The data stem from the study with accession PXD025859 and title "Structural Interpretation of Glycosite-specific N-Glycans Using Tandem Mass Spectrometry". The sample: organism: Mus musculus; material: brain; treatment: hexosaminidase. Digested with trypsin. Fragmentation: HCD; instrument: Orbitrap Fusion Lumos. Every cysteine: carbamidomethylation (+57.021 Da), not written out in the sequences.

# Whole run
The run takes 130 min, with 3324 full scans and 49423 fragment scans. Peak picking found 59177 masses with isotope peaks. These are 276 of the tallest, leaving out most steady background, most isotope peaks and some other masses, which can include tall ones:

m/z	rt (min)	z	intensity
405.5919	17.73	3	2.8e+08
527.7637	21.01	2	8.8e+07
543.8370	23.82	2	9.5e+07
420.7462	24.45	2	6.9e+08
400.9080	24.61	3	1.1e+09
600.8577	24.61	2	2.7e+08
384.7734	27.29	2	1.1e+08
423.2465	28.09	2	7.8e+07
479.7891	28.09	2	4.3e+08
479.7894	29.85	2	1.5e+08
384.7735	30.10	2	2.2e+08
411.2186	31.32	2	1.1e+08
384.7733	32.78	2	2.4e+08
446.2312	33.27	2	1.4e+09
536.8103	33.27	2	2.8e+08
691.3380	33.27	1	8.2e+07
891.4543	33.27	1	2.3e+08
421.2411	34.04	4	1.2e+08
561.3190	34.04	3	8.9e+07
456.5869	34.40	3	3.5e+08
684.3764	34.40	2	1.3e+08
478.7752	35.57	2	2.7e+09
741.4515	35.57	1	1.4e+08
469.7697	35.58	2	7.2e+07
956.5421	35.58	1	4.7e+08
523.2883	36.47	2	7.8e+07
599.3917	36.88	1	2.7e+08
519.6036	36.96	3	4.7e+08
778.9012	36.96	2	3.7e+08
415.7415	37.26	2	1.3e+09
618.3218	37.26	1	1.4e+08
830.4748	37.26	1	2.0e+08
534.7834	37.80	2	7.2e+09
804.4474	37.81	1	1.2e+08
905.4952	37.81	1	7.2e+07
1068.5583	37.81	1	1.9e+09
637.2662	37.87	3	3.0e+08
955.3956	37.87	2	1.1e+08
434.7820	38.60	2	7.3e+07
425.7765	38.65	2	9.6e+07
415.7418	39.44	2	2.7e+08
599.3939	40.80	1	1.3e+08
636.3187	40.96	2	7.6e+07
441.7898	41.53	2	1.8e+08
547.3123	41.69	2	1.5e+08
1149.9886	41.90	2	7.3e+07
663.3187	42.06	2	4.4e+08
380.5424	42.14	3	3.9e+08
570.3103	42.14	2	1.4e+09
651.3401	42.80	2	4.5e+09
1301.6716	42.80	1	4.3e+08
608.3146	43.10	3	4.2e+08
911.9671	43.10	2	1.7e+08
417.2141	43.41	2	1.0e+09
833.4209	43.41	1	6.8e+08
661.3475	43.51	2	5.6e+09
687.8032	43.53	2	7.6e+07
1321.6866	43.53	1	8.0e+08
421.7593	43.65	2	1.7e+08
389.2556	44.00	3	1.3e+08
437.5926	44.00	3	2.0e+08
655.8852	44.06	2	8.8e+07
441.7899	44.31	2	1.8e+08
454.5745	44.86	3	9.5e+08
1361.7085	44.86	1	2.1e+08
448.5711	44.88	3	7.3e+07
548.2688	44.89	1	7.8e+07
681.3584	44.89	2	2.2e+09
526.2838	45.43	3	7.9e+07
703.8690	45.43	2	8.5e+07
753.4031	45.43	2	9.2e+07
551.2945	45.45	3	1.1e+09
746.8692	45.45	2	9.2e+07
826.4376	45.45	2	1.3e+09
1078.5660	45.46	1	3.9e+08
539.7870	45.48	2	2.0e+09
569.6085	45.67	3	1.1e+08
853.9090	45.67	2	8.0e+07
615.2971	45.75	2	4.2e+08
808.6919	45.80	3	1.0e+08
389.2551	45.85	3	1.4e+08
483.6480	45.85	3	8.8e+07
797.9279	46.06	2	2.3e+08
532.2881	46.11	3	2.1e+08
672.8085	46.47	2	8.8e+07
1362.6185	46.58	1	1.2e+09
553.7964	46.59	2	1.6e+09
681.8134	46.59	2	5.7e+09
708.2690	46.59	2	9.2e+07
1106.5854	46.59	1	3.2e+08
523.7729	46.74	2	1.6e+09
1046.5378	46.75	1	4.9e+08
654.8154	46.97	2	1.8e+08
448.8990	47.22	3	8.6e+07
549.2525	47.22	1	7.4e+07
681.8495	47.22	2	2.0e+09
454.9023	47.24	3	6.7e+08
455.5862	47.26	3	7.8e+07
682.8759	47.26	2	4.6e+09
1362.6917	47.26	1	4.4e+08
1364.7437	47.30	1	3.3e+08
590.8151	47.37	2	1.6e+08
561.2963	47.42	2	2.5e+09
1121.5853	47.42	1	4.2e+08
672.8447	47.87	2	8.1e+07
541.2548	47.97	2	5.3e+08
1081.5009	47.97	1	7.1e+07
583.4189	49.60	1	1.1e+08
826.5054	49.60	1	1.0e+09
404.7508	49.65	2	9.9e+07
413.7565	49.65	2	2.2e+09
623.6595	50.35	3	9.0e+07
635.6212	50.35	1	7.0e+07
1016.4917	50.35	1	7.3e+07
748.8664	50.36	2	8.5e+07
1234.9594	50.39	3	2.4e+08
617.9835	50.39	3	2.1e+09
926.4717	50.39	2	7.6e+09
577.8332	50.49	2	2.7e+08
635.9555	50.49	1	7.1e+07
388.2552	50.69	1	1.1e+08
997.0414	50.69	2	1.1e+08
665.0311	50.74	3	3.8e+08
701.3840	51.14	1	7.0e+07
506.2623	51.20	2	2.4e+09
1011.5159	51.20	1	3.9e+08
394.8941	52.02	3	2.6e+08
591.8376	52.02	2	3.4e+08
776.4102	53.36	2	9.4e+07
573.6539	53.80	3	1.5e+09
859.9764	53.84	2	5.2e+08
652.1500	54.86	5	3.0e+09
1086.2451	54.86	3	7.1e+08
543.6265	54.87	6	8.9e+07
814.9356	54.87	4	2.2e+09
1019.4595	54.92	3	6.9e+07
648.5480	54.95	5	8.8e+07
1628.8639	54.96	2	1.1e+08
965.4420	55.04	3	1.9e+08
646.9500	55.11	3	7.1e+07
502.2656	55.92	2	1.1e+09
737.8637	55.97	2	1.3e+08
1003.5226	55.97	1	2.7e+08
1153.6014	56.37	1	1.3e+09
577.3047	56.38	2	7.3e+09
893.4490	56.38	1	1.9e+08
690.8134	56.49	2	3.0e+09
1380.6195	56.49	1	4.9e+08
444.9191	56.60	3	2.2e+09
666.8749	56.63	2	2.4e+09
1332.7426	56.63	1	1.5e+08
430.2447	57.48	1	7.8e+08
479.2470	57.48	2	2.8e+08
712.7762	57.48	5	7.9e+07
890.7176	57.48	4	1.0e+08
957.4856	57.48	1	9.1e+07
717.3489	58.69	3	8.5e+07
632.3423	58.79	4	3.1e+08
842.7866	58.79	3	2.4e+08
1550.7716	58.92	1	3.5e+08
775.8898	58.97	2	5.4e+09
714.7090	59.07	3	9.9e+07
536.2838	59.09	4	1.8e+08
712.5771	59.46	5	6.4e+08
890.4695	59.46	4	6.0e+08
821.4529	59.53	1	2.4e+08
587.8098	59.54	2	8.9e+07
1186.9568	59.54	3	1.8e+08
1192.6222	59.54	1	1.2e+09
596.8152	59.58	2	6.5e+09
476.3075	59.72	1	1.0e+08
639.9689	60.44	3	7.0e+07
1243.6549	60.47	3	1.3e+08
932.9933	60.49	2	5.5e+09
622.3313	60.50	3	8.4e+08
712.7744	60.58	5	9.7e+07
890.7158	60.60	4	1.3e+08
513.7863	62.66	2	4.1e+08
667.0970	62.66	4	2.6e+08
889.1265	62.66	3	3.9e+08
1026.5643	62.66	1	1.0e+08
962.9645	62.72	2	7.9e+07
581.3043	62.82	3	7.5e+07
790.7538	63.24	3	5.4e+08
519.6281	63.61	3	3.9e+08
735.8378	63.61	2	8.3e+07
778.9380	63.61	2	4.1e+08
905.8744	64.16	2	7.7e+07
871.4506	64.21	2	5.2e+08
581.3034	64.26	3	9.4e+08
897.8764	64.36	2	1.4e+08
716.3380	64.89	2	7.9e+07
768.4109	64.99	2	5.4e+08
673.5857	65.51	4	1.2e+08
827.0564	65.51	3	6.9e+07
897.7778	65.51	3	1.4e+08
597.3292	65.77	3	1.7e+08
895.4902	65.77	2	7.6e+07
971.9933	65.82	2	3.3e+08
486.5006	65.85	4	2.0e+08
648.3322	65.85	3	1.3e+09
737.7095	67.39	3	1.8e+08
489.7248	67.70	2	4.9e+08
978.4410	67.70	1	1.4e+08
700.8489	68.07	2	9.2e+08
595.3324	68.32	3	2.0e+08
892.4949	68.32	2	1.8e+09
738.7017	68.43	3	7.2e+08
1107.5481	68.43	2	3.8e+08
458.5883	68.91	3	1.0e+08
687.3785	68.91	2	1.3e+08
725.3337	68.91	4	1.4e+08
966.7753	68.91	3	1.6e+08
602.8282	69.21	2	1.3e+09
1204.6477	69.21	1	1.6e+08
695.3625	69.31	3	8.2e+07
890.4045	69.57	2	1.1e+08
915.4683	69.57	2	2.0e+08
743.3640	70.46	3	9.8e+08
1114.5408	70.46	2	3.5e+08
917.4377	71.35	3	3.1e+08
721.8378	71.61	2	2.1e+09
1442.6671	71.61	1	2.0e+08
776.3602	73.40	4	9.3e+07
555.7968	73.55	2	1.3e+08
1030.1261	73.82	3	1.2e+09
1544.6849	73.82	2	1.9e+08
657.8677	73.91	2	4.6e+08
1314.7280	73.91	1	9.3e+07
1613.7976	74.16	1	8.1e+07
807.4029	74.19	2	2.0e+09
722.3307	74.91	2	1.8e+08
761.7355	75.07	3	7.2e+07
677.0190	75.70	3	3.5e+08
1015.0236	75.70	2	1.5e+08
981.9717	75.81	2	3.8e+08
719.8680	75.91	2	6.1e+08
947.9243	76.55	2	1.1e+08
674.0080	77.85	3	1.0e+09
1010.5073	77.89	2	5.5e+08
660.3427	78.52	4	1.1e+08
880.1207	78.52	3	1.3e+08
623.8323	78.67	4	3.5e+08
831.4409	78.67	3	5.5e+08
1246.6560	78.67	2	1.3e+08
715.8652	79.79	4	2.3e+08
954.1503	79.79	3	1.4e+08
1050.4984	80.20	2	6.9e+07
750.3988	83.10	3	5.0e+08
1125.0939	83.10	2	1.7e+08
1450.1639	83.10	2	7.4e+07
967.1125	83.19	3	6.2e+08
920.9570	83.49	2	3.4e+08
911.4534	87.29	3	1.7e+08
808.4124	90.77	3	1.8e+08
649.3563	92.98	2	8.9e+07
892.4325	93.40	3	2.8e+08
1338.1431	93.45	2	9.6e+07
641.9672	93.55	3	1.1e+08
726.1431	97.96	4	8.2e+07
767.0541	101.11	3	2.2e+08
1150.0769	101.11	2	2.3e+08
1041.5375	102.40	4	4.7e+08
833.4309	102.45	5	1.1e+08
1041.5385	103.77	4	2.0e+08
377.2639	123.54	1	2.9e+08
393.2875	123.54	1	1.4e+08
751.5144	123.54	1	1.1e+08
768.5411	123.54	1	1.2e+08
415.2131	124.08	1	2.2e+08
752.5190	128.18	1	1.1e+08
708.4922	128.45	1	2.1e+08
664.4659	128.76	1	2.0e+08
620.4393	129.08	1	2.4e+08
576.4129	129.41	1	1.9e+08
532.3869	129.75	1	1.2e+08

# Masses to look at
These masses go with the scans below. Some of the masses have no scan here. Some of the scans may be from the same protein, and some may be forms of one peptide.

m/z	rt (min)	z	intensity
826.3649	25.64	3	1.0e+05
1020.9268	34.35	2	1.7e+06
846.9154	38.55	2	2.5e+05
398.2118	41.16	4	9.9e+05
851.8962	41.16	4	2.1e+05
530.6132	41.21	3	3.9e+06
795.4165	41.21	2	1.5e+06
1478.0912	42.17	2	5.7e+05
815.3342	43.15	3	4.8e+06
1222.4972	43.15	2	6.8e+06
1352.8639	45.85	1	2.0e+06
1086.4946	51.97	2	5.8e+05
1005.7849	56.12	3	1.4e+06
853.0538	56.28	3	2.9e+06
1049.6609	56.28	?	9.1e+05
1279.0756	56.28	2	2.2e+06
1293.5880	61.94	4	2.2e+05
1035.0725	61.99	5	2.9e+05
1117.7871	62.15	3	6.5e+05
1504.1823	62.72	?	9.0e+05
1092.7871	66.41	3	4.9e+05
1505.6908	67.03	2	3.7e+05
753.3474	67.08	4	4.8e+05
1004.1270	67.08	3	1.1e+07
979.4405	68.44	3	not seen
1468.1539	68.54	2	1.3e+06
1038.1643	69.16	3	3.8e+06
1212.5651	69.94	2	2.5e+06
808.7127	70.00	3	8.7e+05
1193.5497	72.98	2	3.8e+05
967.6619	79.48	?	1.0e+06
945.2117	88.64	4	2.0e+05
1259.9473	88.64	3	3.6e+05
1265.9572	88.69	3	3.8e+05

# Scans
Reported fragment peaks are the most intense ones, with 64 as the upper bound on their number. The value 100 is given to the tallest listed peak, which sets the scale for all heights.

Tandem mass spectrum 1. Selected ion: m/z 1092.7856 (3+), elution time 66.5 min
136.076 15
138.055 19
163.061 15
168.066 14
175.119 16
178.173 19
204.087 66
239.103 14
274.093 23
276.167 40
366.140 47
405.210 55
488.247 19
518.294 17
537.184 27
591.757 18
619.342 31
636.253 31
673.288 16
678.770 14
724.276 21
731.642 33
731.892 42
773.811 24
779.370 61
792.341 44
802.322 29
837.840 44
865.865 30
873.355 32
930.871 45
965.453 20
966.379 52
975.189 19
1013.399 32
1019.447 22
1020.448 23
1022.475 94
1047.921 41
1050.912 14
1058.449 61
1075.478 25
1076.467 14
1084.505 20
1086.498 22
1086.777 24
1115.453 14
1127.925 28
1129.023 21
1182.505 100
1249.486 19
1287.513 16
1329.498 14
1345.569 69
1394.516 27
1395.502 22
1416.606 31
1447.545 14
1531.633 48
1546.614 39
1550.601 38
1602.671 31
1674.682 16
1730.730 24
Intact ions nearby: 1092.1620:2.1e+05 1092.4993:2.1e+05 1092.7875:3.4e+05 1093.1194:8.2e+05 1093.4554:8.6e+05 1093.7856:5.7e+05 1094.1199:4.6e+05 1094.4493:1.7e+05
ID: VAACEVHSTCGDCVGAADAYCGWCTLETR
P(correct): 0.99
Source protein: Plexin-D1 (Plxnd1, Q3UH93)
Interpreted peaks: 1182.505 [y(9)], 1022.475 [y(8)], 1345.569 [y(10)], 779.370 [y(6)], 405.210 [y(3)], 1531.633 [y(12)], 930.871 [b(18)(2+)], 837.840 [b(16)(2+)], 1047.921 [b(20)(2+)], 276.167 [y(2)], 1546.614 [b(14)], 873.355 [b(17)(2+)], 619.342 [y(5)], 1416.606 [y(11)], 1602.671 [y(13)], 865.865 [y(15)(2+)], 802.322 [b(15)(2+)], 1730.730 [y(15)], 773.811 [b(14)(2+)], 1086.777 [precursor-18(3+)], 724.276 [b(13)(2+)], 965.453 [y(7)], 1249.486 [b(23)(2+)], 591.757 [y(9)(2+)], 518.294 [y(4)], 673.288 [y(10)(2+)], 1674.682 [b(16)], 175.119 [y(1)], 1287.513 [b(12)], 136.076 [imm. Y], 1447.545 [b(13)], 1329.498 [b(24)(2+)], 1115.453 [b(10)]

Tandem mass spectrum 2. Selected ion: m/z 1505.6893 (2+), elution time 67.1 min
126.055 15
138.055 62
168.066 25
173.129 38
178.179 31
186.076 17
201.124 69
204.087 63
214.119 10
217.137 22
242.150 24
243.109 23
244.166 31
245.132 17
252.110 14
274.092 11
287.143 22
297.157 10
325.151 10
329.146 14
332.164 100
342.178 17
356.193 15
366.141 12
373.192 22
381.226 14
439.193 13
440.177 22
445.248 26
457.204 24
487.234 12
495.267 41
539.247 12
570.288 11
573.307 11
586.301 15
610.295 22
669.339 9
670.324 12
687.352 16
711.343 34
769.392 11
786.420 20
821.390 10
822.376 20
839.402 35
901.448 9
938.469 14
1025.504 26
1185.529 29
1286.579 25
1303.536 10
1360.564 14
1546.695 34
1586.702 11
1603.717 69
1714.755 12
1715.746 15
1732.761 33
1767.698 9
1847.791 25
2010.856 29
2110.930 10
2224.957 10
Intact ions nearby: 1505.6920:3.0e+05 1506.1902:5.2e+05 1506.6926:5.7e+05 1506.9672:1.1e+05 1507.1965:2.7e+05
ID: SIMIQNVDVYDEGPYTCSVQTDNHPK
P(correct): 0.99
Source protein: Opioid-binding protein/cell adhesion molecule (OPCML, P11834, Bos taurus)
Interpreted peaks: 332.164 [b(3)], 201.124 [b(2)], 1603.717 [y(14)], 495.267 [y(4)], 173.129 [a(2)], 839.402 [y(7)], 711.343 [y(6)], 1546.695 [y(13)], 1732.761 [y(15)], 244.166 [y(2)], 1185.529 [y(10)], 2010.856 [y(17)], 1025.504 [y(9)], 445.248 [b(4)], 1286.579 [y(11)], 1847.791 [y(16)], 457.204 [internal QNVD], 242.150 [internal IQ], 243.109 [internal QN], 373.192 [internal MIQ], 217.137 [internal IM-28], 610.295 [y(5)], 786.420 [b(7)], 822.376 [y(7)-17], 245.132 [internal IM], 342.178 [internal QNV], 687.352 [b(6)], 356.193 [internal IQN], 1715.746 [y(15)-17], 938.469 [y(8)], 329.146 [internal NVD], 252.110 [internal NH], 381.226 [y(3)], 487.234 [internal MIQN], 670.324 [b(6)-17], 1714.755 [y(15)-18], 573.307 [b(5)], 1586.702 [y(14)-17], 769.392 [b(7)-17], 214.119 [internal NV], 821.390 [y(7)-18], 2224.957 [y(19)], 669.339 [b(6)-18], 901.448 [b(8)]

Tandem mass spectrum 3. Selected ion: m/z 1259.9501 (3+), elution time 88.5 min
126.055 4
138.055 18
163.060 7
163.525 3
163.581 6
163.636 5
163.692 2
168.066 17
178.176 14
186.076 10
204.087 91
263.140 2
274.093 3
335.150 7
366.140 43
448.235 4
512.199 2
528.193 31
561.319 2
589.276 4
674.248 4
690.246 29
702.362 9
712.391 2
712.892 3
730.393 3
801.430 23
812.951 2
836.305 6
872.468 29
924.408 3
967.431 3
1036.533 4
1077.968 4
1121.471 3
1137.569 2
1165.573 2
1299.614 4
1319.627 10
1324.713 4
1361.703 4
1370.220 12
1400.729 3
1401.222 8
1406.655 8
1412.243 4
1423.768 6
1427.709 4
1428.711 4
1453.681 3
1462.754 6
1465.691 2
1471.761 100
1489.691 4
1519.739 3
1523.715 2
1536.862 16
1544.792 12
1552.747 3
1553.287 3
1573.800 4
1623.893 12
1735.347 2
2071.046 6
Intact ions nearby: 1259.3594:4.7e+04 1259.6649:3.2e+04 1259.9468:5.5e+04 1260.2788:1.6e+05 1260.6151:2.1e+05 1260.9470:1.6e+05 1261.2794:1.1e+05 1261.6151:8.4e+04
ID: AAPYWIVAPQNLVLSPGENGTLICR plus an N-glycan near 1038 Da; its composition is open
P(correct): 0.90
Source protein: Neuronal cell adhesion molecule (Nrcam, Q810U4)
Interpreted peaks: 1471.761 [Y1(2+)], 204.087 [oxonium HexNAc], 366.140 [oxonium HexHexNAc], 528.193 [oxonium Hex2HexNAc], 872.468 [b(8)], 801.430 [b(7)], 138.055 [oxonium HexNAc fragment], 168.066 [oxonium HexNAc-2H2O], 1536.862 [b(14)], 1623.893 [b(15)], 1544.792 [Y1+Fuc(2+)], 1370.220 [Y0(2+)], 186.076 [oxonium HexNAc-H2O], 702.362 [b(6)], 335.150 [y(2)], 1423.768 [b(13)], 1324.713 [b(12)], 589.276 [b(5)], 448.235 [y(3)], 730.393 [internal PYWIVA], 512.199 [oxonium HexHexNAcFuc], 561.319 [y(4)], 1735.347 [Y4(2+)]

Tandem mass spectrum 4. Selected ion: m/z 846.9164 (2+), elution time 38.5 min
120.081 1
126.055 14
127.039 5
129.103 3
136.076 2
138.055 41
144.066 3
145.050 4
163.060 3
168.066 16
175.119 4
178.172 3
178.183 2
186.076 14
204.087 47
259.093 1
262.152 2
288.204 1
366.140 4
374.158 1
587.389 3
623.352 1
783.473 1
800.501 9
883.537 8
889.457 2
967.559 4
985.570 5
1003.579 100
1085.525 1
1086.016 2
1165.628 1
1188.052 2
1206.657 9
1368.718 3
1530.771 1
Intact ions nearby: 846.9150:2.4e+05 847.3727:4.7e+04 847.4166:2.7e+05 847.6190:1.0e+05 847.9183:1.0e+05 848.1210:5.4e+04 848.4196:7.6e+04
ID: N[Glycan:HexNAc2Hex3]VTVVLR
P(correct): 0.90
Source protein: Lysosome-associated membrane glycoprotein 1 (Lamp1, P11438)
Interpreted peaks: 1003.579 [Y1], 204.087 [oxonium HexNAc], 138.055 [oxonium HexNAc fragment], 168.066 [oxonium HexNAc-2H2O], 186.076 [oxonium HexNAc-H2O], 1206.657 [Y2], 800.501 [Y0], 175.119 [y(1)], 366.140 [oxonium HexHexNAc], 144.066 [oxonium HexNAc fragment], 587.389 [y(5)], 1368.718 [Y3], 1530.771 [Y4], 288.204 [y(2)]

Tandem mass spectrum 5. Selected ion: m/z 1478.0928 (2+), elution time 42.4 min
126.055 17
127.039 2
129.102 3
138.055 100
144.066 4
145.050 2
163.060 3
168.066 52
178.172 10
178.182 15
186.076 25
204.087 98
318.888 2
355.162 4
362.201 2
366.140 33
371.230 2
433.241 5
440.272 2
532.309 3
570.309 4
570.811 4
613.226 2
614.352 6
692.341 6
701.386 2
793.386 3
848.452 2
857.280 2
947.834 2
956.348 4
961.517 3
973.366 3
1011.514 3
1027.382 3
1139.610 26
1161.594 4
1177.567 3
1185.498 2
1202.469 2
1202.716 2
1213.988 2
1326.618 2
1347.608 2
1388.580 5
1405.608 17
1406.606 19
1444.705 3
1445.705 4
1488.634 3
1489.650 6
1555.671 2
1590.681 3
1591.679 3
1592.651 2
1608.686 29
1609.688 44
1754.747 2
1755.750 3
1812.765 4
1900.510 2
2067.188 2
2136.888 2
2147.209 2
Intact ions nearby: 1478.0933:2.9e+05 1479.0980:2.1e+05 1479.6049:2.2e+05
ID: DYGNYTCVATNK with an N-glycan of about 1550 Da, composition not settled
P(correct): 0.90
Source protein: Opioid-binding protein/cell adhesion molecule (OPCML, P11834, Bos taurus)
Interpreted peaks: 138.055 [oxonium HexNAc fragment], 204.087 [oxonium HexNAc], 168.066 [oxonium HexNAc-2H2O], 1609.688 [Y1+i], 366.140 [oxonium HexHexNAc], 1608.686 [Y1], 186.076 [oxonium HexNAc-H2O], 1406.606 [Y0+i], 1405.608 [Y0], 692.341 [y(6)], 433.241 [y(4)], 144.066 [oxonium HexNAc fragment], 956.348 [b(8)-17], 532.309 [y(5)], 793.386 [y(7)], 1755.750 [Y1+Fuc+i], 129.102 [y(1)-18], 973.366 [b(8)], 1027.382 [b(9)-17], 1754.747 [Y1+Fuc], 613.226 [b(5)], 362.201 [y(3)], 857.280 [b(7)-17]

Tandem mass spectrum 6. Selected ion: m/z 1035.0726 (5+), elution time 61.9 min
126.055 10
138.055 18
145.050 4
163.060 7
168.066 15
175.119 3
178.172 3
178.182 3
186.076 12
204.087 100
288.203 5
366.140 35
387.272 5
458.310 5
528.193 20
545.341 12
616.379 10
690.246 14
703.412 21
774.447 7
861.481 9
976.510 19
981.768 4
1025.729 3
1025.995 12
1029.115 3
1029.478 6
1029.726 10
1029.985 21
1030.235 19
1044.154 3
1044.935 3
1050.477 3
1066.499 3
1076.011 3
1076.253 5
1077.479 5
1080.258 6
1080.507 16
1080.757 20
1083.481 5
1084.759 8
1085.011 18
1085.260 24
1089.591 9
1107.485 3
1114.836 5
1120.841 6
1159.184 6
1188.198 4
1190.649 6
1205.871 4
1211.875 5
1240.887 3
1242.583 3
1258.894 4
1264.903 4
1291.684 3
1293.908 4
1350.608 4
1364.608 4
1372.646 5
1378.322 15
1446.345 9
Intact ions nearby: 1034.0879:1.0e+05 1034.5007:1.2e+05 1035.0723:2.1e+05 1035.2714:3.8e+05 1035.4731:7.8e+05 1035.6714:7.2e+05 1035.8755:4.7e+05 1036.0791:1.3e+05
ID: FSTDKDHLVVSDVKDDDGGTYTCTANTTLDSASASAVLR carrying about 1038 Da of N-glycan of unsettled composition
P(correct): 0.90
Source protein: Neuronal cell adhesion molecule (Nrcam, Q810U4)
Interpreted peaks: 204.087 [oxonium HexNAc], 366.140 [oxonium HexHexNAc], 1085.260 [Y1(4+)+2i], 703.412 [y(7)], 528.193 [oxonium Hex2HexNAc], 976.510 [y(10)], 138.055 [oxonium HexNAc fragment], 1085.011 [Y1(4+)+i], 1080.507 [y(21)(2+)], 168.066 [oxonium HexNAc-2H2O], 1378.322 [Y0(3+)], 545.341 [y(5)], 186.076 [oxonium HexNAc-H2O], 616.379 [y(6)], 1089.591 [y(11)], 861.481 [y(9)], 1084.759 [Y1(4+)], 774.447 [y(8)], 1190.649 [y(12)], 458.310 [y(4)], 288.203 [y(2)], 387.272 [y(3)], 1364.608 [b(25)(2+)], 981.768 [b(27)(3+)], 1066.499 [b(20)(2+)], 175.119 [y(1)], 1291.684 [y(13)]

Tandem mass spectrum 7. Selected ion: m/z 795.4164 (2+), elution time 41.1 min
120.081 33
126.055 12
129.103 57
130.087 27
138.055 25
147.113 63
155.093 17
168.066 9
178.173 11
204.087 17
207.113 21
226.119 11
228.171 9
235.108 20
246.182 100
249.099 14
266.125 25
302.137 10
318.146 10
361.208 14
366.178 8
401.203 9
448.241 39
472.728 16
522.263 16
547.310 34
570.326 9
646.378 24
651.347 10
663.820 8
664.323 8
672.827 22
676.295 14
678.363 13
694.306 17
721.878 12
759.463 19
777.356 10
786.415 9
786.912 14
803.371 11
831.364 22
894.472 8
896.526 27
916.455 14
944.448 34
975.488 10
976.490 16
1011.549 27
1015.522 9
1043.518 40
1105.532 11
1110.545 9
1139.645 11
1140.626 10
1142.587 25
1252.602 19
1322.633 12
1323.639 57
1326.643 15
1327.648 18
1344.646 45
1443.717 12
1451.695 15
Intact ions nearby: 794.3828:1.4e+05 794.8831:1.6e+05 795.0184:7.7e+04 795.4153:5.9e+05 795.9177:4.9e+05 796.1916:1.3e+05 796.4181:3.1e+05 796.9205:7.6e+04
ID: FSTDKDHLVVSDVK
P(correct): 0.99
Source protein: Neuronal cell adhesion molecule (Nrcam, Q810U4)
Interpreted peaks: 246.182 [y(2)], 147.113 [y(1)], 129.103 [y(1)-18], 1344.646 [b(12)], 1043.518 [b(9)], 448.241 [y(4)], 547.310 [y(5)], 944.448 [b(8)], 120.081 [imm. F], 896.526 [y(8)], 1011.549 [y(9)], 130.087 [y(1)-17], 1142.587 [b(10)], 646.378 [y(6)], 831.364 [b(7)], 672.827 [b(12)(2+)], 207.113 [a(2)], 235.108 [b(2)], 759.463 [y(7)], 1327.648 [b(12)-18+i], 694.306 [b(6)], 472.728 [b(8)(2+)], 522.263 [b(9)(2+)], 1326.643 [b(12)-18], 361.208 [y(3)], 916.455 [a(8)], 676.295 [b(6)-18], 786.912 [precursor-18(2+)+i], 678.363 [y(12)(2+)], 721.878 [y(13)(2+)], 1443.717 [b(13)], 803.371 [a(7)], 1139.645 [y(10)], 318.146 [b(3)-18], 302.137 [internal VSD], 570.326 [y(10)(2+)], 228.171 [y(2)-18], 1015.522 [a(9)], 786.415 [precursor-18(2+)], 401.203 [internal VVSD], 366.178 [internal DHL], 664.323 [b(12)-18(2+)+i], 663.820 [b(12)-18(2+)]

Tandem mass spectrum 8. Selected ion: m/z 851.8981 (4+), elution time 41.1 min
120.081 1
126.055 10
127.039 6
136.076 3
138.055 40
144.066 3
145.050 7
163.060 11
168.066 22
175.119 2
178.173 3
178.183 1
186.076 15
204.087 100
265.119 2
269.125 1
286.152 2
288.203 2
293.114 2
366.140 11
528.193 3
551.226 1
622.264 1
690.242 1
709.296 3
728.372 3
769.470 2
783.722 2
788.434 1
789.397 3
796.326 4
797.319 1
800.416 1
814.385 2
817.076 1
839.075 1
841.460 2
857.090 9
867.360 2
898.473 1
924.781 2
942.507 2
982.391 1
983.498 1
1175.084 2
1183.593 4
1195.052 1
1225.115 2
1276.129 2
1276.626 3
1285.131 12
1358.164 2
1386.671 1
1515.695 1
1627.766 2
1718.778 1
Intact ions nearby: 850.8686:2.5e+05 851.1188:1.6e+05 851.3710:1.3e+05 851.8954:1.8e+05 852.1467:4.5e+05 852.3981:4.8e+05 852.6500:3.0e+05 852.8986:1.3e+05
ID: ERPPTFLTPEGN[Glycan:HexNAc2Hex3Fuc1]ESHKEELR
P(correct): 0.90
Source protein: Neuronal cell adhesion molecule (Nrcam, Q810U4)
Interpreted peaks: 204.087 [oxonium HexNAc], 138.055 [oxonium HexNAc fragment], 168.066 [oxonium HexNAc-2H2O], 186.076 [oxonium HexNAc-H2O], 1285.131 [Y1(2+)], 366.140 [oxonium HexHexNAc], 857.090 [Y1(3+)], 1183.593 [Y0(2+)], 528.193 [oxonium Hex2HexNAc], 144.066 [oxonium HexNAc fragment], 789.397 [Y0(3+)], 728.372 [b(6)], 924.781 [Y2(3+)], 942.507 [b(8)], 175.119 [y(1)], 841.460 [b(7)], 288.203 [y(2)], 286.152 [b(2)], 1358.164 [Y1+Fuc(2+)], 1386.671 [Y2(2+)], 269.125 [b(2)-17], 983.498 [y(17)-18(2+)], 898.473 [y(7)], 120.081 [imm. F]

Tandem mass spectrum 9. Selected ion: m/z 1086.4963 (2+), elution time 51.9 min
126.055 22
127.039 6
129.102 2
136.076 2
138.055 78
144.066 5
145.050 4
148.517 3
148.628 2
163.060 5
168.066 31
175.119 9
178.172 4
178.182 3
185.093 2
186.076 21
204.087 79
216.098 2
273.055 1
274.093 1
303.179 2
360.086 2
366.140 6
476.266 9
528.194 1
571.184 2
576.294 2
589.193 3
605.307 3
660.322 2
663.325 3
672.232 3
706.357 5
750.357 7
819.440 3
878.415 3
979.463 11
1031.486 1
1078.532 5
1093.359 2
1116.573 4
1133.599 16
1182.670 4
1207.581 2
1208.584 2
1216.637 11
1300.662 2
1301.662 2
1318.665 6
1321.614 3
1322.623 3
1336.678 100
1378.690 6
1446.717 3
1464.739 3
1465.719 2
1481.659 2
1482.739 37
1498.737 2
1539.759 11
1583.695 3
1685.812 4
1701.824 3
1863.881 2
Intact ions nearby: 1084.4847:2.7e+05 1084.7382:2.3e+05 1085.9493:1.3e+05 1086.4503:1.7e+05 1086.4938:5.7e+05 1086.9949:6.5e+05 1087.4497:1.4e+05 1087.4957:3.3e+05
ID: LSN[Glycan:HexNAc2Hex3Fuc1]LTEGMLR
P(correct): 0.90
Source protein: Protein phosphatase 1 regulatory subunit 29 (Elfn2, Q68FM6)
Interpreted peaks: 1336.678 [Y1], 204.087 [oxonium HexNAc], 138.055 [oxonium HexNAc fragment], 1482.739 [Y1+Fuc], 168.066 [oxonium HexNAc-2H2O], 186.076 [oxonium HexNAc-H2O], 1133.599 [Y0], 1539.759 [Y2], 175.119 [y(1)], 476.266 [y(4)], 366.140 [oxonium HexHexNAc], 706.357 [y(6)], 144.066 [oxonium HexNAc fragment], 1685.812 [Y2+Fuc], 1701.824 [Y3], 605.307 [y(5)], 819.440 [y(7)], 1863.881 [Y4], 528.194 [oxonium Hex2HexNAc]

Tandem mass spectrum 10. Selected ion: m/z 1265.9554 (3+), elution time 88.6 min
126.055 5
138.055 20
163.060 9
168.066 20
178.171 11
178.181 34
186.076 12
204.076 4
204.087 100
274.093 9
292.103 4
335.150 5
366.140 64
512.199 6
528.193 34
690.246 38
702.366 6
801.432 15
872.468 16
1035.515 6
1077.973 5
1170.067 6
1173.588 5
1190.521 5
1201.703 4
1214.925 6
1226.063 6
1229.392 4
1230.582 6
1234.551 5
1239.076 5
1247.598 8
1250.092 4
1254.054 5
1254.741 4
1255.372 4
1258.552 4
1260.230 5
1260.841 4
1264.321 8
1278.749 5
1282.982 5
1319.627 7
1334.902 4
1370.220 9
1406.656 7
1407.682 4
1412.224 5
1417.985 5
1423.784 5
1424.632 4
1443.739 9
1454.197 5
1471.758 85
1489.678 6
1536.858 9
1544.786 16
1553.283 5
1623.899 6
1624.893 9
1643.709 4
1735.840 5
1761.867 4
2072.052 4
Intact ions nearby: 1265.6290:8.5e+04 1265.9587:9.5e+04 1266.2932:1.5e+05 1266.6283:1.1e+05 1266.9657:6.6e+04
ID: AAPYWIVAPQNLVLSPGENGTLICR with an N-glycan of about 1054 Da, composition not settled, taking the precursor as the M+2 isotope peak
P(correct): 0.90
Source protein: Neuronal cell adhesion molecule (Nrcam, Q810U4)
Interpreted peaks: 204.087 [oxonium HexNAc], 1471.758 [Y1(2+)], 366.140 [oxonium HexHexNAc], 528.193 [oxonium Hex2HexNAc], 138.055 [oxonium HexNAc fragment], 168.066 [oxonium HexNAc-2H2O], 872.468 [b(8)], 801.432 [b(7)], 186.076 [oxonium HexNAc-H2O], 1370.220 [Y0(2+)], 1536.858 [b(14)], 1624.893 [b(15)+i], 1623.899 [b(15)], 702.366 [b(6)], 1423.784 [b(13)], 335.150 [y(2)]

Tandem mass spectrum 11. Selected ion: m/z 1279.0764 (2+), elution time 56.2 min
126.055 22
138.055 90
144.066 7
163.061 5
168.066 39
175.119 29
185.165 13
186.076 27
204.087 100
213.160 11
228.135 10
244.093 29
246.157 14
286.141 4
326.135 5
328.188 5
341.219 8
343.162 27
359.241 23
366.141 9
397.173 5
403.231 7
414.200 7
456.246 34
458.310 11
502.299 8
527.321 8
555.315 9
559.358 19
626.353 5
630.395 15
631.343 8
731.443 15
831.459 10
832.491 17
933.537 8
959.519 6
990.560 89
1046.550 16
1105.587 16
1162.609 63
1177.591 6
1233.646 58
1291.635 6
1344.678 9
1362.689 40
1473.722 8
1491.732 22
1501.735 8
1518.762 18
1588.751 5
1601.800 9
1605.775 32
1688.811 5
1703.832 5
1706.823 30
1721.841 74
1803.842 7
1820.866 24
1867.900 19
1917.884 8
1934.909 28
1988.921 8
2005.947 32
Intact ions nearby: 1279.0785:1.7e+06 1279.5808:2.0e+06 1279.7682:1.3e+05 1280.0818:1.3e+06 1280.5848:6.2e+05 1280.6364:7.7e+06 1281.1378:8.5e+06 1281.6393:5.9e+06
ID: VQN[Glycan:HexNAc2Hex3Fuc1]MSQSIEVLDR
P(correct): 0.90
Source protein: Noelin (Olfm1, O88998)
Interpreted peaks: 204.087 [oxonium HexNAc], 138.055 [oxonium HexNAc fragment], 1721.841 [Y1], 168.066 [oxonium HexNAc-2H2O], 175.119 [y(1)], 186.076 [oxonium HexNAc-H2O], 1867.900 [Y1+Fuc], 1518.762 [Y0], 1046.550 [y(9)], 228.135 [b(2)], 831.459 [y(7)], 366.141 [oxonium HexHexNAc], 631.343 [y(5)], 502.299 [y(4)], 403.231 [y(3)], 144.066 [oxonium HexNAc fragment], 959.519 [y(8)], 1177.591 [y(10)], 1291.635 [y(11)], 328.188 [internal VLD]

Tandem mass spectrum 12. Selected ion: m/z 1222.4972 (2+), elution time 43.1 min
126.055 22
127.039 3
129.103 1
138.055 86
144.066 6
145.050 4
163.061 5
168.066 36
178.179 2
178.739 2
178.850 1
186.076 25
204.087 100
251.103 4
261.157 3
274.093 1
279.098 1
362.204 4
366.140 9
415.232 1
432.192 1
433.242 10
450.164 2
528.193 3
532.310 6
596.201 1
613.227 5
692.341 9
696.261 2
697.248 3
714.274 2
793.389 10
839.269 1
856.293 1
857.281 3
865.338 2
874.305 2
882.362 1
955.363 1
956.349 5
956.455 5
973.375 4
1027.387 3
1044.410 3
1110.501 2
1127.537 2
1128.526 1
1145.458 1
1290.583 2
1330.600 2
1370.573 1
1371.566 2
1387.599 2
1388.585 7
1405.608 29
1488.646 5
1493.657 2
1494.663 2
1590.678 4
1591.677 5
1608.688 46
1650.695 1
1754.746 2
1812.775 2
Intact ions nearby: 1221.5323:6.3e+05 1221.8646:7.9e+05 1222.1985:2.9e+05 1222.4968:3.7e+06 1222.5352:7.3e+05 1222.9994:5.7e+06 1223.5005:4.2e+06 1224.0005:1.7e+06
ID: DYGN[Glycan:HexNAc2Hex3Fuc1]YTCVATNK
P(correct): 0.90
Source protein: Opioid-binding protein/cell adhesion molecule (OPCML, P11834, Bos taurus)
Interpreted peaks: 204.087 [oxonium HexNAc], 138.055 [oxonium HexNAc fragment], 1608.688 [Y1], 168.066 [oxonium HexNAc-2H2O], 1405.608 [Y0], 186.076 [oxonium HexNAc-H2O], 433.242 [y(4)], 793.389 [y(7)], 692.341 [y(6)], 366.140 [oxonium HexHexNAc], 144.066 [oxonium HexNAc fragment], 532.310 [y(5)], 613.227 [b(5)], 956.455 [y(8)], 956.349 [b(8)-17], 362.204 [y(3)], 251.103 [a(2)], 973.375 [b(8)], 1044.410 [b(9)], 1027.387 [b(9)-17], 857.281 [b(7)-17], 261.157 [y(2)], 528.193 [oxonium Hex2HexNAc], 697.248 [b(6)-17], 714.274 [b(6)], 1110.501 [y(10)-17], 874.305 [b(7)], 1290.583 [y(11)], 696.261 [b(6)-18], 450.164 [b(4)], 1754.746 [Y1+Fuc], 1145.458 [b(10)], 856.293 [b(7)-18], 279.098 [b(2)], 129.103 [y(1)-18], 596.201 [b(5)-17], 432.192 [internal TCVA], 415.232 [y(4)-18], 955.363 [b(8)-18]

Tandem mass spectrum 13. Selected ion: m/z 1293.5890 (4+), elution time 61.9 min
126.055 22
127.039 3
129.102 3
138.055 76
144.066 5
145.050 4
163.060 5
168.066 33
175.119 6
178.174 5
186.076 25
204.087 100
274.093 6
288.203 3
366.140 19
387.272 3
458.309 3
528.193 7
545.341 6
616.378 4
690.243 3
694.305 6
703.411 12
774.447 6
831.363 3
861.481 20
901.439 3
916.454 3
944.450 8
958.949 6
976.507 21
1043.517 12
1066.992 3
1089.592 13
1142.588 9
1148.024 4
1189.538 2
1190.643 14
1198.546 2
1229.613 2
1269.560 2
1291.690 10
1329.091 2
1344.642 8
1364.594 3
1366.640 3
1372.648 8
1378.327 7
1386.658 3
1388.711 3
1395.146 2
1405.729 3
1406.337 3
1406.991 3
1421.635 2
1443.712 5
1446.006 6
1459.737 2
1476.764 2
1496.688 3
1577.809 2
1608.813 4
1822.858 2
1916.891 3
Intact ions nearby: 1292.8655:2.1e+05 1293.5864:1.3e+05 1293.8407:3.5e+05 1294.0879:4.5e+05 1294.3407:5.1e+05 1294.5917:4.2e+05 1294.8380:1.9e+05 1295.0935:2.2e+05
ID: FSTDKDHLVVSDVKDDDGGTYTCTANTTLDSASASAVLR plus an N-glycan near 1038 Da; its composition is open
P(correct): 0.90
Source protein: Neuronal cell adhesion molecule (Nrcam, Q810U4)
Interpreted peaks: 204.087 [oxonium HexNAc], 138.055 [oxonium HexNAc fragment], 168.066 [oxonium HexNAc-2H2O], 186.076 [oxonium HexNAc-H2O], 976.507 [y(10)], 861.481 [y(9)], 366.140 [oxonium HexHexNAc], 1190.643 [y(12)], 1089.592 [y(11)], 1043.517 [b(9)], 703.411 [y(7)], 1291.690 [y(13)], 1142.588 [b(10)], 944.450 [b(8)], 1344.642 [b(12)], 528.193 [oxonium Hex2HexNAc], 1378.327 [Y0(3+)], 694.305 [b(6)], 774.447 [y(8)], 958.949 [b(17)(2+)], 1446.006 [Y1(3+)], 545.341 [y(5)], 175.119 [y(1)], 144.066 [oxonium HexNAc fragment], 1443.712 [b(13)], 616.378 [y(6)], 1148.024 [b(21)(2+)], 1388.711 [y(14)-17], 831.363 [b(7)], 387.272 [y(3)], 288.203 [y(2)], 901.439 [b(16)(2+)], 1405.729 [y(14)], 1916.891 [b(17)], 916.454 [a(8)], 458.309 [y(4)], 1189.538 [b(22)-18(2+)], 1269.560 [b(23)-18(2+)], 1421.635 [b(26)(2+)], 1229.613 [b(11)], 1476.764 [y(15)], 1577.809 [y(16)], 1459.737 [y(15)-17], 1395.146 [y(27)(2+)], 1329.091 [b(24)(2+)], 1198.546 [b(22)(2+)]

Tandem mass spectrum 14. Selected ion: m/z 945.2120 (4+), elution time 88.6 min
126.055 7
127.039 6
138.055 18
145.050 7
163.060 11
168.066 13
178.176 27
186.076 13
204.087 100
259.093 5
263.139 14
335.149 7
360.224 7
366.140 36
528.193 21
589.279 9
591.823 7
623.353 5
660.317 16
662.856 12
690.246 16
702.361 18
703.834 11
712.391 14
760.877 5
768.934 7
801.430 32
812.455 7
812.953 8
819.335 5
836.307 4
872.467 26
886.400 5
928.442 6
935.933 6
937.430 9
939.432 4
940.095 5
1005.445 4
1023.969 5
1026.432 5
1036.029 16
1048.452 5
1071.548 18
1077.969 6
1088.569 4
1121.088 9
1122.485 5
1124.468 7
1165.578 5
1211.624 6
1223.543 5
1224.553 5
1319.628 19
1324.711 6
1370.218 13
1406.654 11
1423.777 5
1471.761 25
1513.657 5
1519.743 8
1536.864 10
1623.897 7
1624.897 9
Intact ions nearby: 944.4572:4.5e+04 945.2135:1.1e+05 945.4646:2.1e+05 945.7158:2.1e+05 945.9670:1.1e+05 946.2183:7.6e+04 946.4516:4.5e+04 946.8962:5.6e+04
ID: AAPYWIVAPQNLVLSPGENGTLICR, glycosylated (about 1038 Da of glycan, composition uncertain)
P(correct): 0.90
Source protein: Neuronal cell adhesion molecule (Nrcam, Q810U4)
Interpreted peaks: 204.087 [oxonium HexNAc], 366.140 [oxonium HexHexNAc], 801.430 [b(7)], 872.467 [b(8)], 1471.761 [Y1(2+)], 528.193 [oxonium Hex2HexNAc], 138.055 [oxonium HexNAc fragment], 702.361 [b(6)], 168.066 [oxonium HexNAc-2H2O], 1370.218 [Y0(2+)], 186.076 [oxonium HexNAc-H2O], 1536.864 [b(14)], 589.279 [b(5)], 1624.897 [b(15)+i], 335.149 [y(2)], 1623.897 [b(15)], 1211.624 [b(11)], 1324.711 [b(12)], 1423.777 [b(13)]

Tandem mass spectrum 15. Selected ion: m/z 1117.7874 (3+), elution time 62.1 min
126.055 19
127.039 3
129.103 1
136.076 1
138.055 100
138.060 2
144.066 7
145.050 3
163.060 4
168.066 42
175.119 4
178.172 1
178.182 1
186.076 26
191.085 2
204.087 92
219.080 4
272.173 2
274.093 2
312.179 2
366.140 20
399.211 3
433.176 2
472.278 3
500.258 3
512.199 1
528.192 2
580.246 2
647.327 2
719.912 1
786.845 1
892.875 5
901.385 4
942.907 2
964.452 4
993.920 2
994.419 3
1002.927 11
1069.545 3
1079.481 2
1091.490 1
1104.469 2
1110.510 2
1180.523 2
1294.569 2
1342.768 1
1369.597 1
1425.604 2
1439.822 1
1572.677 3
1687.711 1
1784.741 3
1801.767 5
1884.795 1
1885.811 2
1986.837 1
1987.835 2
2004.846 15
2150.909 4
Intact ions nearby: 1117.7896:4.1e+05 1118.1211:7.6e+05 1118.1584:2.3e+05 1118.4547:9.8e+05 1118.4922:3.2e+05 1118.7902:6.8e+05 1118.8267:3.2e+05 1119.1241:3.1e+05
ID: SMVDFMNTDNFTSHR carrying about 1550 Da of N-glycan of unsettled composition
P(correct): 0.90
Source protein: Noelin (Olfm1, O88998)
Interpreted peaks: 138.055 [oxonium HexNAc fragment], 204.087 [oxonium HexNAc], 168.066 [oxonium HexNAc-2H2O], 186.076 [oxonium HexNAc-H2O], 366.140 [oxonium HexHexNAc], 2004.846 [Y1], 1002.927 [Y1(2+)], 144.066 [oxonium HexNAc fragment], 1801.767 [Y0], 175.119 [y(1)], 901.385 [Y0(2+)], 2150.909 [Y1+Fuc], 219.080 [b(2)], 399.211 [y(3)], 500.258 [y(4)], 528.192 [oxonium Hex2HexNAc], 433.176 [b(4)], 647.327 [y(5)], 191.085 [a(2)], 312.179 [y(2)], 1104.469 [Y2(2+)], 580.246 [b(5)], 1091.490 [y(9)], 512.199 [oxonium HexHexNAcFuc], 1369.597 [y(11)]

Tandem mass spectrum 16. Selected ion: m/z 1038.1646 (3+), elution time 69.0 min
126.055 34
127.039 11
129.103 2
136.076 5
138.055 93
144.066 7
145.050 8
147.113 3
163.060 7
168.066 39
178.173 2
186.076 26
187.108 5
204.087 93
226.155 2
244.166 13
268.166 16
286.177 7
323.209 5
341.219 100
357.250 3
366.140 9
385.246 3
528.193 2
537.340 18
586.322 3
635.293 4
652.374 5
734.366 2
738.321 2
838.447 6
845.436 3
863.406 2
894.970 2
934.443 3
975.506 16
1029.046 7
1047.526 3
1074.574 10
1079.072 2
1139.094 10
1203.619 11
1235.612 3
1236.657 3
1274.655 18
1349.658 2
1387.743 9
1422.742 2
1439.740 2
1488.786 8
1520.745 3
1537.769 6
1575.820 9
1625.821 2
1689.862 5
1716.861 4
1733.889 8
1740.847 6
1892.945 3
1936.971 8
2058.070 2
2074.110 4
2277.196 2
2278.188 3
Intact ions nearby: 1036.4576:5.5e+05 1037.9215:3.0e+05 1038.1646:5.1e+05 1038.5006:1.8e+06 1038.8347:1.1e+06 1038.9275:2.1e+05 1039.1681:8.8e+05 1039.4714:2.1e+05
ID: VSVVNSTLAEVHWDPVPPK plus an N-glycan near 1038 Da; its composition is open
P(correct): 0.90
Source protein: Neuronal cell adhesion molecule (Nrcam, Q810U4)
Interpreted peaks: 341.219 [y(3)], 138.055 [oxonium HexNAc fragment], 204.087 [oxonium HexNAc], 168.066 [oxonium HexNAc-2H2O], 186.076 [oxonium HexNAc-H2O], 1274.655 [y(11)], 537.340 [y(5)], 268.166 [b(3)-18], 975.506 [y(8)], 244.166 [y(2)], 1203.619 [y(10)], 1139.094 [Y1(2+)], 1074.574 [y(9)], 1387.743 [y(12)], 1575.820 [y(14)], 366.140 [oxonium HexHexNAc], 1733.889 [b(16)], 1488.786 [y(13)], 286.177 [b(3)], 144.066 [oxonium HexNAc fragment], 1537.769 [b(14)], 838.447 [y(7)], 187.108 [b(2)], 323.209 [y(3)-18], 1689.862 [y(15)], 652.374 [y(6)], 2074.110 [Y0], 1716.861 [b(16)-17], 2278.188 [Y1+i], 147.113 [y(1)], 845.436 [y(15)(2+)], 357.250 [a(4)], 385.246 [b(4)], 586.322 [b(6)], 1236.657 [b(12)], 1520.745 [b(14)-17], 528.193 [oxonium Hex2HexNAc], 129.103 [y(1)-18], 1422.742 [b(13)], 226.155 [y(2)-18], 2277.196 [Y1], 894.970 [y(16)(2+)]

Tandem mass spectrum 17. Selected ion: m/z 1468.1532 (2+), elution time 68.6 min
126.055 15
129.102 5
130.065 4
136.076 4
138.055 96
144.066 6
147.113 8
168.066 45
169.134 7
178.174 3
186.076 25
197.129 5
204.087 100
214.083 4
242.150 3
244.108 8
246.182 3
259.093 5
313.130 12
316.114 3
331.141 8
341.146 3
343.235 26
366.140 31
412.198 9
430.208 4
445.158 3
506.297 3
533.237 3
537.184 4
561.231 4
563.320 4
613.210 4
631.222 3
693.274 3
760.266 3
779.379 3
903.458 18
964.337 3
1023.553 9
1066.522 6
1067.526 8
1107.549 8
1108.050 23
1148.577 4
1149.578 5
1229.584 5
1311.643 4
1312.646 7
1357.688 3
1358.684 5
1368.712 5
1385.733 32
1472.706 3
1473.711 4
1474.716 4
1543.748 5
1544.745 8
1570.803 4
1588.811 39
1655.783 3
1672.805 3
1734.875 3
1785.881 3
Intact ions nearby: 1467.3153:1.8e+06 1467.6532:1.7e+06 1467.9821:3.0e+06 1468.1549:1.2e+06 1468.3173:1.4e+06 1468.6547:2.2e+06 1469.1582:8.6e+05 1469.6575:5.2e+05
ID: unidentified

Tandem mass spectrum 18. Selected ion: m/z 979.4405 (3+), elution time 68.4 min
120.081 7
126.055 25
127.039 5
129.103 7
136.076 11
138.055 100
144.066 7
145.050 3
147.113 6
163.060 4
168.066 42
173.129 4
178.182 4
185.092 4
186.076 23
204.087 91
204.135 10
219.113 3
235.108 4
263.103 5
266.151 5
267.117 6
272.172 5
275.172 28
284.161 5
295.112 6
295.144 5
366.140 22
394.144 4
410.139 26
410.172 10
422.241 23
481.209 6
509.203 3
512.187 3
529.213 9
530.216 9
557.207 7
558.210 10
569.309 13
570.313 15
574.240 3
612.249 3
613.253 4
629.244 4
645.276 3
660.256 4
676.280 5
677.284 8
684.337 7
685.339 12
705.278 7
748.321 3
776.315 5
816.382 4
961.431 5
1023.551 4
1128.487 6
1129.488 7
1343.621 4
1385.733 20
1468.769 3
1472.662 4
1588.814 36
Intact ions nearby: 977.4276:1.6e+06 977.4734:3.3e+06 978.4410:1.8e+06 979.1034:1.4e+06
ID: no peptide assigned

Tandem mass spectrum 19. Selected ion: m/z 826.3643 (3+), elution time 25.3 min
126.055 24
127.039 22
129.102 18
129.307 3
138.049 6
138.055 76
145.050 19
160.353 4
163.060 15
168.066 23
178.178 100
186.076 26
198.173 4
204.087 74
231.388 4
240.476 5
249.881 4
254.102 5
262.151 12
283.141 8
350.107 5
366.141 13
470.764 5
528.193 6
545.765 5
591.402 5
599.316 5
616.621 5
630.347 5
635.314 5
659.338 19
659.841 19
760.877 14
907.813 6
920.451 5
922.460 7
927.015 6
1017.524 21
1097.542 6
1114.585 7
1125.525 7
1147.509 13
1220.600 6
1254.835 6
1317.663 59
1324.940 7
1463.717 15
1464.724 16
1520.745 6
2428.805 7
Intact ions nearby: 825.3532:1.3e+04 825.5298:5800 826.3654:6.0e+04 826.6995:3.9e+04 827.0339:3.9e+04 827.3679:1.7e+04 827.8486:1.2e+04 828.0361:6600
ID: no confident match

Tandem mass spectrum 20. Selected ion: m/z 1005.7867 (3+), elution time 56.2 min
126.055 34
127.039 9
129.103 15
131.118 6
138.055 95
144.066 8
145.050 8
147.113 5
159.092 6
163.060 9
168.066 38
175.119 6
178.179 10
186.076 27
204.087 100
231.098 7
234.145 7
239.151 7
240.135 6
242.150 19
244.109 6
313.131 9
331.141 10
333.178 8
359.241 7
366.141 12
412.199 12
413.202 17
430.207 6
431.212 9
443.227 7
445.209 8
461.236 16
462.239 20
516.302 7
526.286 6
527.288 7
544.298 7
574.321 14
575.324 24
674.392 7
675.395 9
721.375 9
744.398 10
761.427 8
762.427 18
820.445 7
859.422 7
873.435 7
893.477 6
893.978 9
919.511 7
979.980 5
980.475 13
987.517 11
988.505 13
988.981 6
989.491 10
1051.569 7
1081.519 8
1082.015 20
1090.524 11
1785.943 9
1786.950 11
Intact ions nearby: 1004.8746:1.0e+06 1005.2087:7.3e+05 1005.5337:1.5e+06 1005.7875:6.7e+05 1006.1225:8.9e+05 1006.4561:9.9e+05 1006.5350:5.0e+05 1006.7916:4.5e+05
ID: no reliable match

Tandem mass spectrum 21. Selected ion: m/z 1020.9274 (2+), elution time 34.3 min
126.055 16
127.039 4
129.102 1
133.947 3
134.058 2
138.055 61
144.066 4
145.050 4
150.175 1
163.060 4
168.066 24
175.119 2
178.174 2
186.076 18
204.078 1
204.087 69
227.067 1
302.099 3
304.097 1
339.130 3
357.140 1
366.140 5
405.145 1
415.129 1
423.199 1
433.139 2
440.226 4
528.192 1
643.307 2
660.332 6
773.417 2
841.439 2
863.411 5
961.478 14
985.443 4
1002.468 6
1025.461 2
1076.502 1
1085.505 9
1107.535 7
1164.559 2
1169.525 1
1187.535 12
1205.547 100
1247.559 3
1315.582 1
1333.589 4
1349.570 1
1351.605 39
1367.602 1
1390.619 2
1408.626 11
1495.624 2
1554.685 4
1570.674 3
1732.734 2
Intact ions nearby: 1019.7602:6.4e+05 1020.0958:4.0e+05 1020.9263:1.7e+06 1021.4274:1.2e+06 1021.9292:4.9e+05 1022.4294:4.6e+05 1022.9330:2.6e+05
ID: EDGMLPAN[Glycan:HexNAc2Hex3Fuc1]R
P(correct): 0.90
Source protein: Neuronal cell adhesion molecule (Nrcam, Q810U4)
Interpreted peaks: 1205.547 [Y1], 204.087 [oxonium HexNAc], 138.055 [oxonium HexNAc fragment], 1351.605 [Y1+Fuc], 168.066 [oxonium HexNAc-2H2O], 186.076 [oxonium HexNAc-H2O], 1408.626 [Y2], 1002.468 [Y0], 366.140 [oxonium HexHexNAc], 144.066 [oxonium HexNAc fragment], 440.226 [y(4)-17], 1554.685 [Y2+Fuc], 302.099 [b(3)], 1570.674 [Y3], 1732.734 [Y4], 175.119 [y(1)], 433.139 [b(4)], 415.129 [b(4)-18], 528.192 [oxonium Hex2HexNAc], 405.145 [a(4)], 227.067 [b(2)-18], 304.097 [internal DGM]

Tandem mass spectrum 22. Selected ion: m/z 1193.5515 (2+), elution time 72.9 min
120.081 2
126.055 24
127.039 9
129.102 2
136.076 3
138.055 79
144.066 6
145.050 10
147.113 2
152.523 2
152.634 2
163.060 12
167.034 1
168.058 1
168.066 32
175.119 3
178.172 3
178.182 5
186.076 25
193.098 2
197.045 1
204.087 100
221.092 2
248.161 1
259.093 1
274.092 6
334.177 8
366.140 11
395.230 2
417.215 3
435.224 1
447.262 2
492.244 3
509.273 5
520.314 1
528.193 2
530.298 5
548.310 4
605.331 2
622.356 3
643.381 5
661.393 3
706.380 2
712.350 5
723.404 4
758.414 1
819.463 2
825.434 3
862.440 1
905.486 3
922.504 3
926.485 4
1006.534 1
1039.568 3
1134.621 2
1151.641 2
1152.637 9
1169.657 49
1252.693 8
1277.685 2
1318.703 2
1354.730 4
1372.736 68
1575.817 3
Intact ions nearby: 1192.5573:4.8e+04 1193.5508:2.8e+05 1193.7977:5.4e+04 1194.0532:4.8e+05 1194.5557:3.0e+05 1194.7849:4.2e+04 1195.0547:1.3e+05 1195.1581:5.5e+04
ID: GYLLTLNFTK, glycosylated (about 1216 Da of glycan, composition uncertain)
P(correct): 0.90
Source protein: Lysosome-associated membrane glycoprotein 1 (Lamp1, P11438)
Interpreted peaks: 204.087 [oxonium HexNAc], 138.055 [oxonium HexNAc fragment], 1372.736 [Y1], 1169.657 [Y0], 168.066 [oxonium HexNAc-2H2O], 186.076 [oxonium HexNAc-H2O], 366.140 [oxonium HexHexNAc], 334.177 [b(3)], 144.066 [oxonium HexNAc fragment], 509.273 [y(4)], 530.298 [b(5)-18], 643.381 [b(6)-18], 548.310 [b(5)], 723.404 [y(6)], 1575.817 [Y2], 922.504 [b(8)], 136.076 [imm. Y], 492.244 [y(4)-17], 622.356 [y(5)], 905.486 [b(8)-17], 661.393 [b(6)], 221.092 [b(2)], 193.098 [a(2)], 120.081 [imm. F], 129.102 [y(1)-18], 447.262 [b(4)], 528.193 [oxonium Hex2HexNAc], 706.380 [y(6)-17], 147.113 [y(1)], 395.230 [y(3)], 605.331 [y(5)-17], 819.463 [y(7)-17], 520.314 [a(5)], 1006.534 [b(9)-17], 248.161 [y(2)], 758.414 [b(7)-17]

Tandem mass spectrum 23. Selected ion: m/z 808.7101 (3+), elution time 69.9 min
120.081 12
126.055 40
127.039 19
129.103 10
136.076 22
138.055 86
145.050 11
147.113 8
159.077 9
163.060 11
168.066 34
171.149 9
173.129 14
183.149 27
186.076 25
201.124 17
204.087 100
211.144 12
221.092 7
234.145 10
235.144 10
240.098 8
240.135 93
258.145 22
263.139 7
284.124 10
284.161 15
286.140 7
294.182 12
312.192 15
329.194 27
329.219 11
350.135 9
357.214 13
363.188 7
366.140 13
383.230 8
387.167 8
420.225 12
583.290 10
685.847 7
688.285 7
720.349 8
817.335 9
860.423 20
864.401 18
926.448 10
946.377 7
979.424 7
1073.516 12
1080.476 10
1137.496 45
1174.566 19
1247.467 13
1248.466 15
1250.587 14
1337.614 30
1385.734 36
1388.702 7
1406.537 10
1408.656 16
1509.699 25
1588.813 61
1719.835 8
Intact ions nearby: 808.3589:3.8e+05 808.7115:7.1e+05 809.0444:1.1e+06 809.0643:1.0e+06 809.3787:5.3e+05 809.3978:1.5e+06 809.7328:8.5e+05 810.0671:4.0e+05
ID: LSTLTFFNVSEK carrying about 1038 Da of N-glycan of unsettled composition
P(correct): 0.90
Source protein: Opioid-binding protein/cell adhesion molecule (OPCML, P11834, Bos taurus)
Interpreted peaks: 204.087 [oxonium HexNAc], 138.055 [oxonium HexNAc fragment], 1588.813 [Y1], 1385.734 [Y0], 168.066 [oxonium HexNAc-2H2O], 186.076 [oxonium HexNAc-H2O], 258.145 [y(2)-18], 201.124 [b(2)], 284.161 [b(3)-18], 173.129 [a(2)], 366.140 [oxonium HexHexNAc], 120.081 [imm. F], 129.103 [y(1)-18], 147.113 [y(1)], 363.188 [y(3)]

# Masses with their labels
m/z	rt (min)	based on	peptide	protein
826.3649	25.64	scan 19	unlabelled	-
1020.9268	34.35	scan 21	EDGMLPAN[Glycan:HexNAc2Hex3Fuc1]R	Nrcam
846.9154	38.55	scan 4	N[Glycan:HexNAc2Hex3]VTVVLR	Lamp1
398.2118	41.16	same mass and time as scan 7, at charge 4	FSTDKDHLVVSDVK	Nrcam
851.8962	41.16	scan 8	ERPPTFLTPEGN[Glycan:HexNAc2Hex3Fuc1]ESHKEELR	Nrcam
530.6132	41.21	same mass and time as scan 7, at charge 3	FSTDKDHLVVSDVK	Nrcam
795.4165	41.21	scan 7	FSTDKDHLVVSDVK	Nrcam
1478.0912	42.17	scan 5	DYGNYTCVATNK, glycosylated (about 1550 Da of glycan, composition uncertain)	OPCML
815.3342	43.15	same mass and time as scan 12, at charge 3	DYGN[Glycan:HexNAc2Hex3Fuc1]YTCVATNK	OPCML
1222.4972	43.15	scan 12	DYGN[Glycan:HexNAc2Hex3Fuc1]YTCVATNK	OPCML
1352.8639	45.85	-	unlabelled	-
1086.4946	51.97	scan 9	LSN[Glycan:HexNAc2Hex3Fuc1]LTEGMLR	Elfn2
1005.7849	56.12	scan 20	unlabelled	-
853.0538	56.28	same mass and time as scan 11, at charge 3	VQN[Glycan:HexNAc2Hex3Fuc1]MSQSIEVLDR	Olfm1
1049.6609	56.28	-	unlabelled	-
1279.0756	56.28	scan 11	VQN[Glycan:HexNAc2Hex3Fuc1]MSQSIEVLDR	Olfm1
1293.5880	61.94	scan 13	FSTDKDHLVVSDVKDDDGGTYTCTANTTLDSASASAVLR, glycosylated (about 1038 Da of glycan, composition uncertain)	Nrcam
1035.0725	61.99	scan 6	FSTDKDHLVVSDVKDDDGGTYTCTANTTLDSASASAVLR plus an N-glycan near 1038 Da; its composition is open	Nrcam
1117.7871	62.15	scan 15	SMVDFMNTDNFTSHR with an N-glycan of about 1550 Da, composition not settled	Olfm1
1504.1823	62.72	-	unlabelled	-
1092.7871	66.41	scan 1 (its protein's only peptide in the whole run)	VAACEVHSTCGDCVGAADAYCGWCTLETR	Plxnd1 (rests on one peptide)
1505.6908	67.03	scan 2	SIMIQNVDVYDEGPYTCSVQTDNHPK	OPCML
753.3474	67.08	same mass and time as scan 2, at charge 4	SIMIQNVDVYDEGPYTCSVQTDNHPK	OPCML
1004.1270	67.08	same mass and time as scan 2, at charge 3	SIMIQNVDVYDEGPYTCSVQTDNHPK	OPCML
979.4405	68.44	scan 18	unlabelled	-
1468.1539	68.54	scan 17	unlabelled	-
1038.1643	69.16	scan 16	VSVVNSTLAEVHWDPVPPK plus an N-glycan near 1038 Da; its composition is open	Nrcam
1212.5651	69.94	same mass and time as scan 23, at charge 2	LSTLTFFNVSEK carrying about 1038 Da of N-glycan of unsettled composition	OPCML
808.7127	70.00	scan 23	LSTLTFFNVSEK plus an N-glycan near 1038 Da; its composition is open	OPCML
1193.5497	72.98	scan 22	GYLLTLNFTK carrying about 1216 Da of N-glycan of unsettled composition	Lamp1
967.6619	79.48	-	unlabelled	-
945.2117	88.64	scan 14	AAPYWIVAPQNLVLSPGENGTLICR plus an N-glycan near 1038 Da; its composition is open	Nrcam
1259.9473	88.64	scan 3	AAPYWIVAPQNLVLSPGENGTLICR plus an N-glycan near 1038 Da; its composition is open	Nrcam
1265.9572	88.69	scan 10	AAPYWIVAPQNLVLSPGENGTLICR with an N-glycan of about 1054 Da, composition not settled, taking the precursor as the M+2 isotope peak	Nrcam

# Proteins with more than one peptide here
- Scans 2, 5, 12 and 23: 3 peptides of Opioid-binding protein/cell adhesion molecule (OPCML, P11834, Bos taurus). These scans cover residues 99-124 and 278-301 of its 345 residues.
- Scans 3, 6, 7, 8, 10, 13, 14, 16 and 21: 6 peptides of Neuronal cell adhesion molecule (Nrcam, Q810U4). These scans cover residues 259-278, 301-309, 353-377, 588-626 and 848-866 of its 1256 residues.
- Scans 4 and 22: 2 peptides of Lysosome-associated membrane glycoprotein 1 (Lamp1, P11438). These scans cover residues 91-100 and 159-165 of its 406 residues.
- Scans 11 and 15: 2 peptides of Noelin (Olfm1, O88998). These scans cover residues 101-113 and 279-293 of its 485 residues.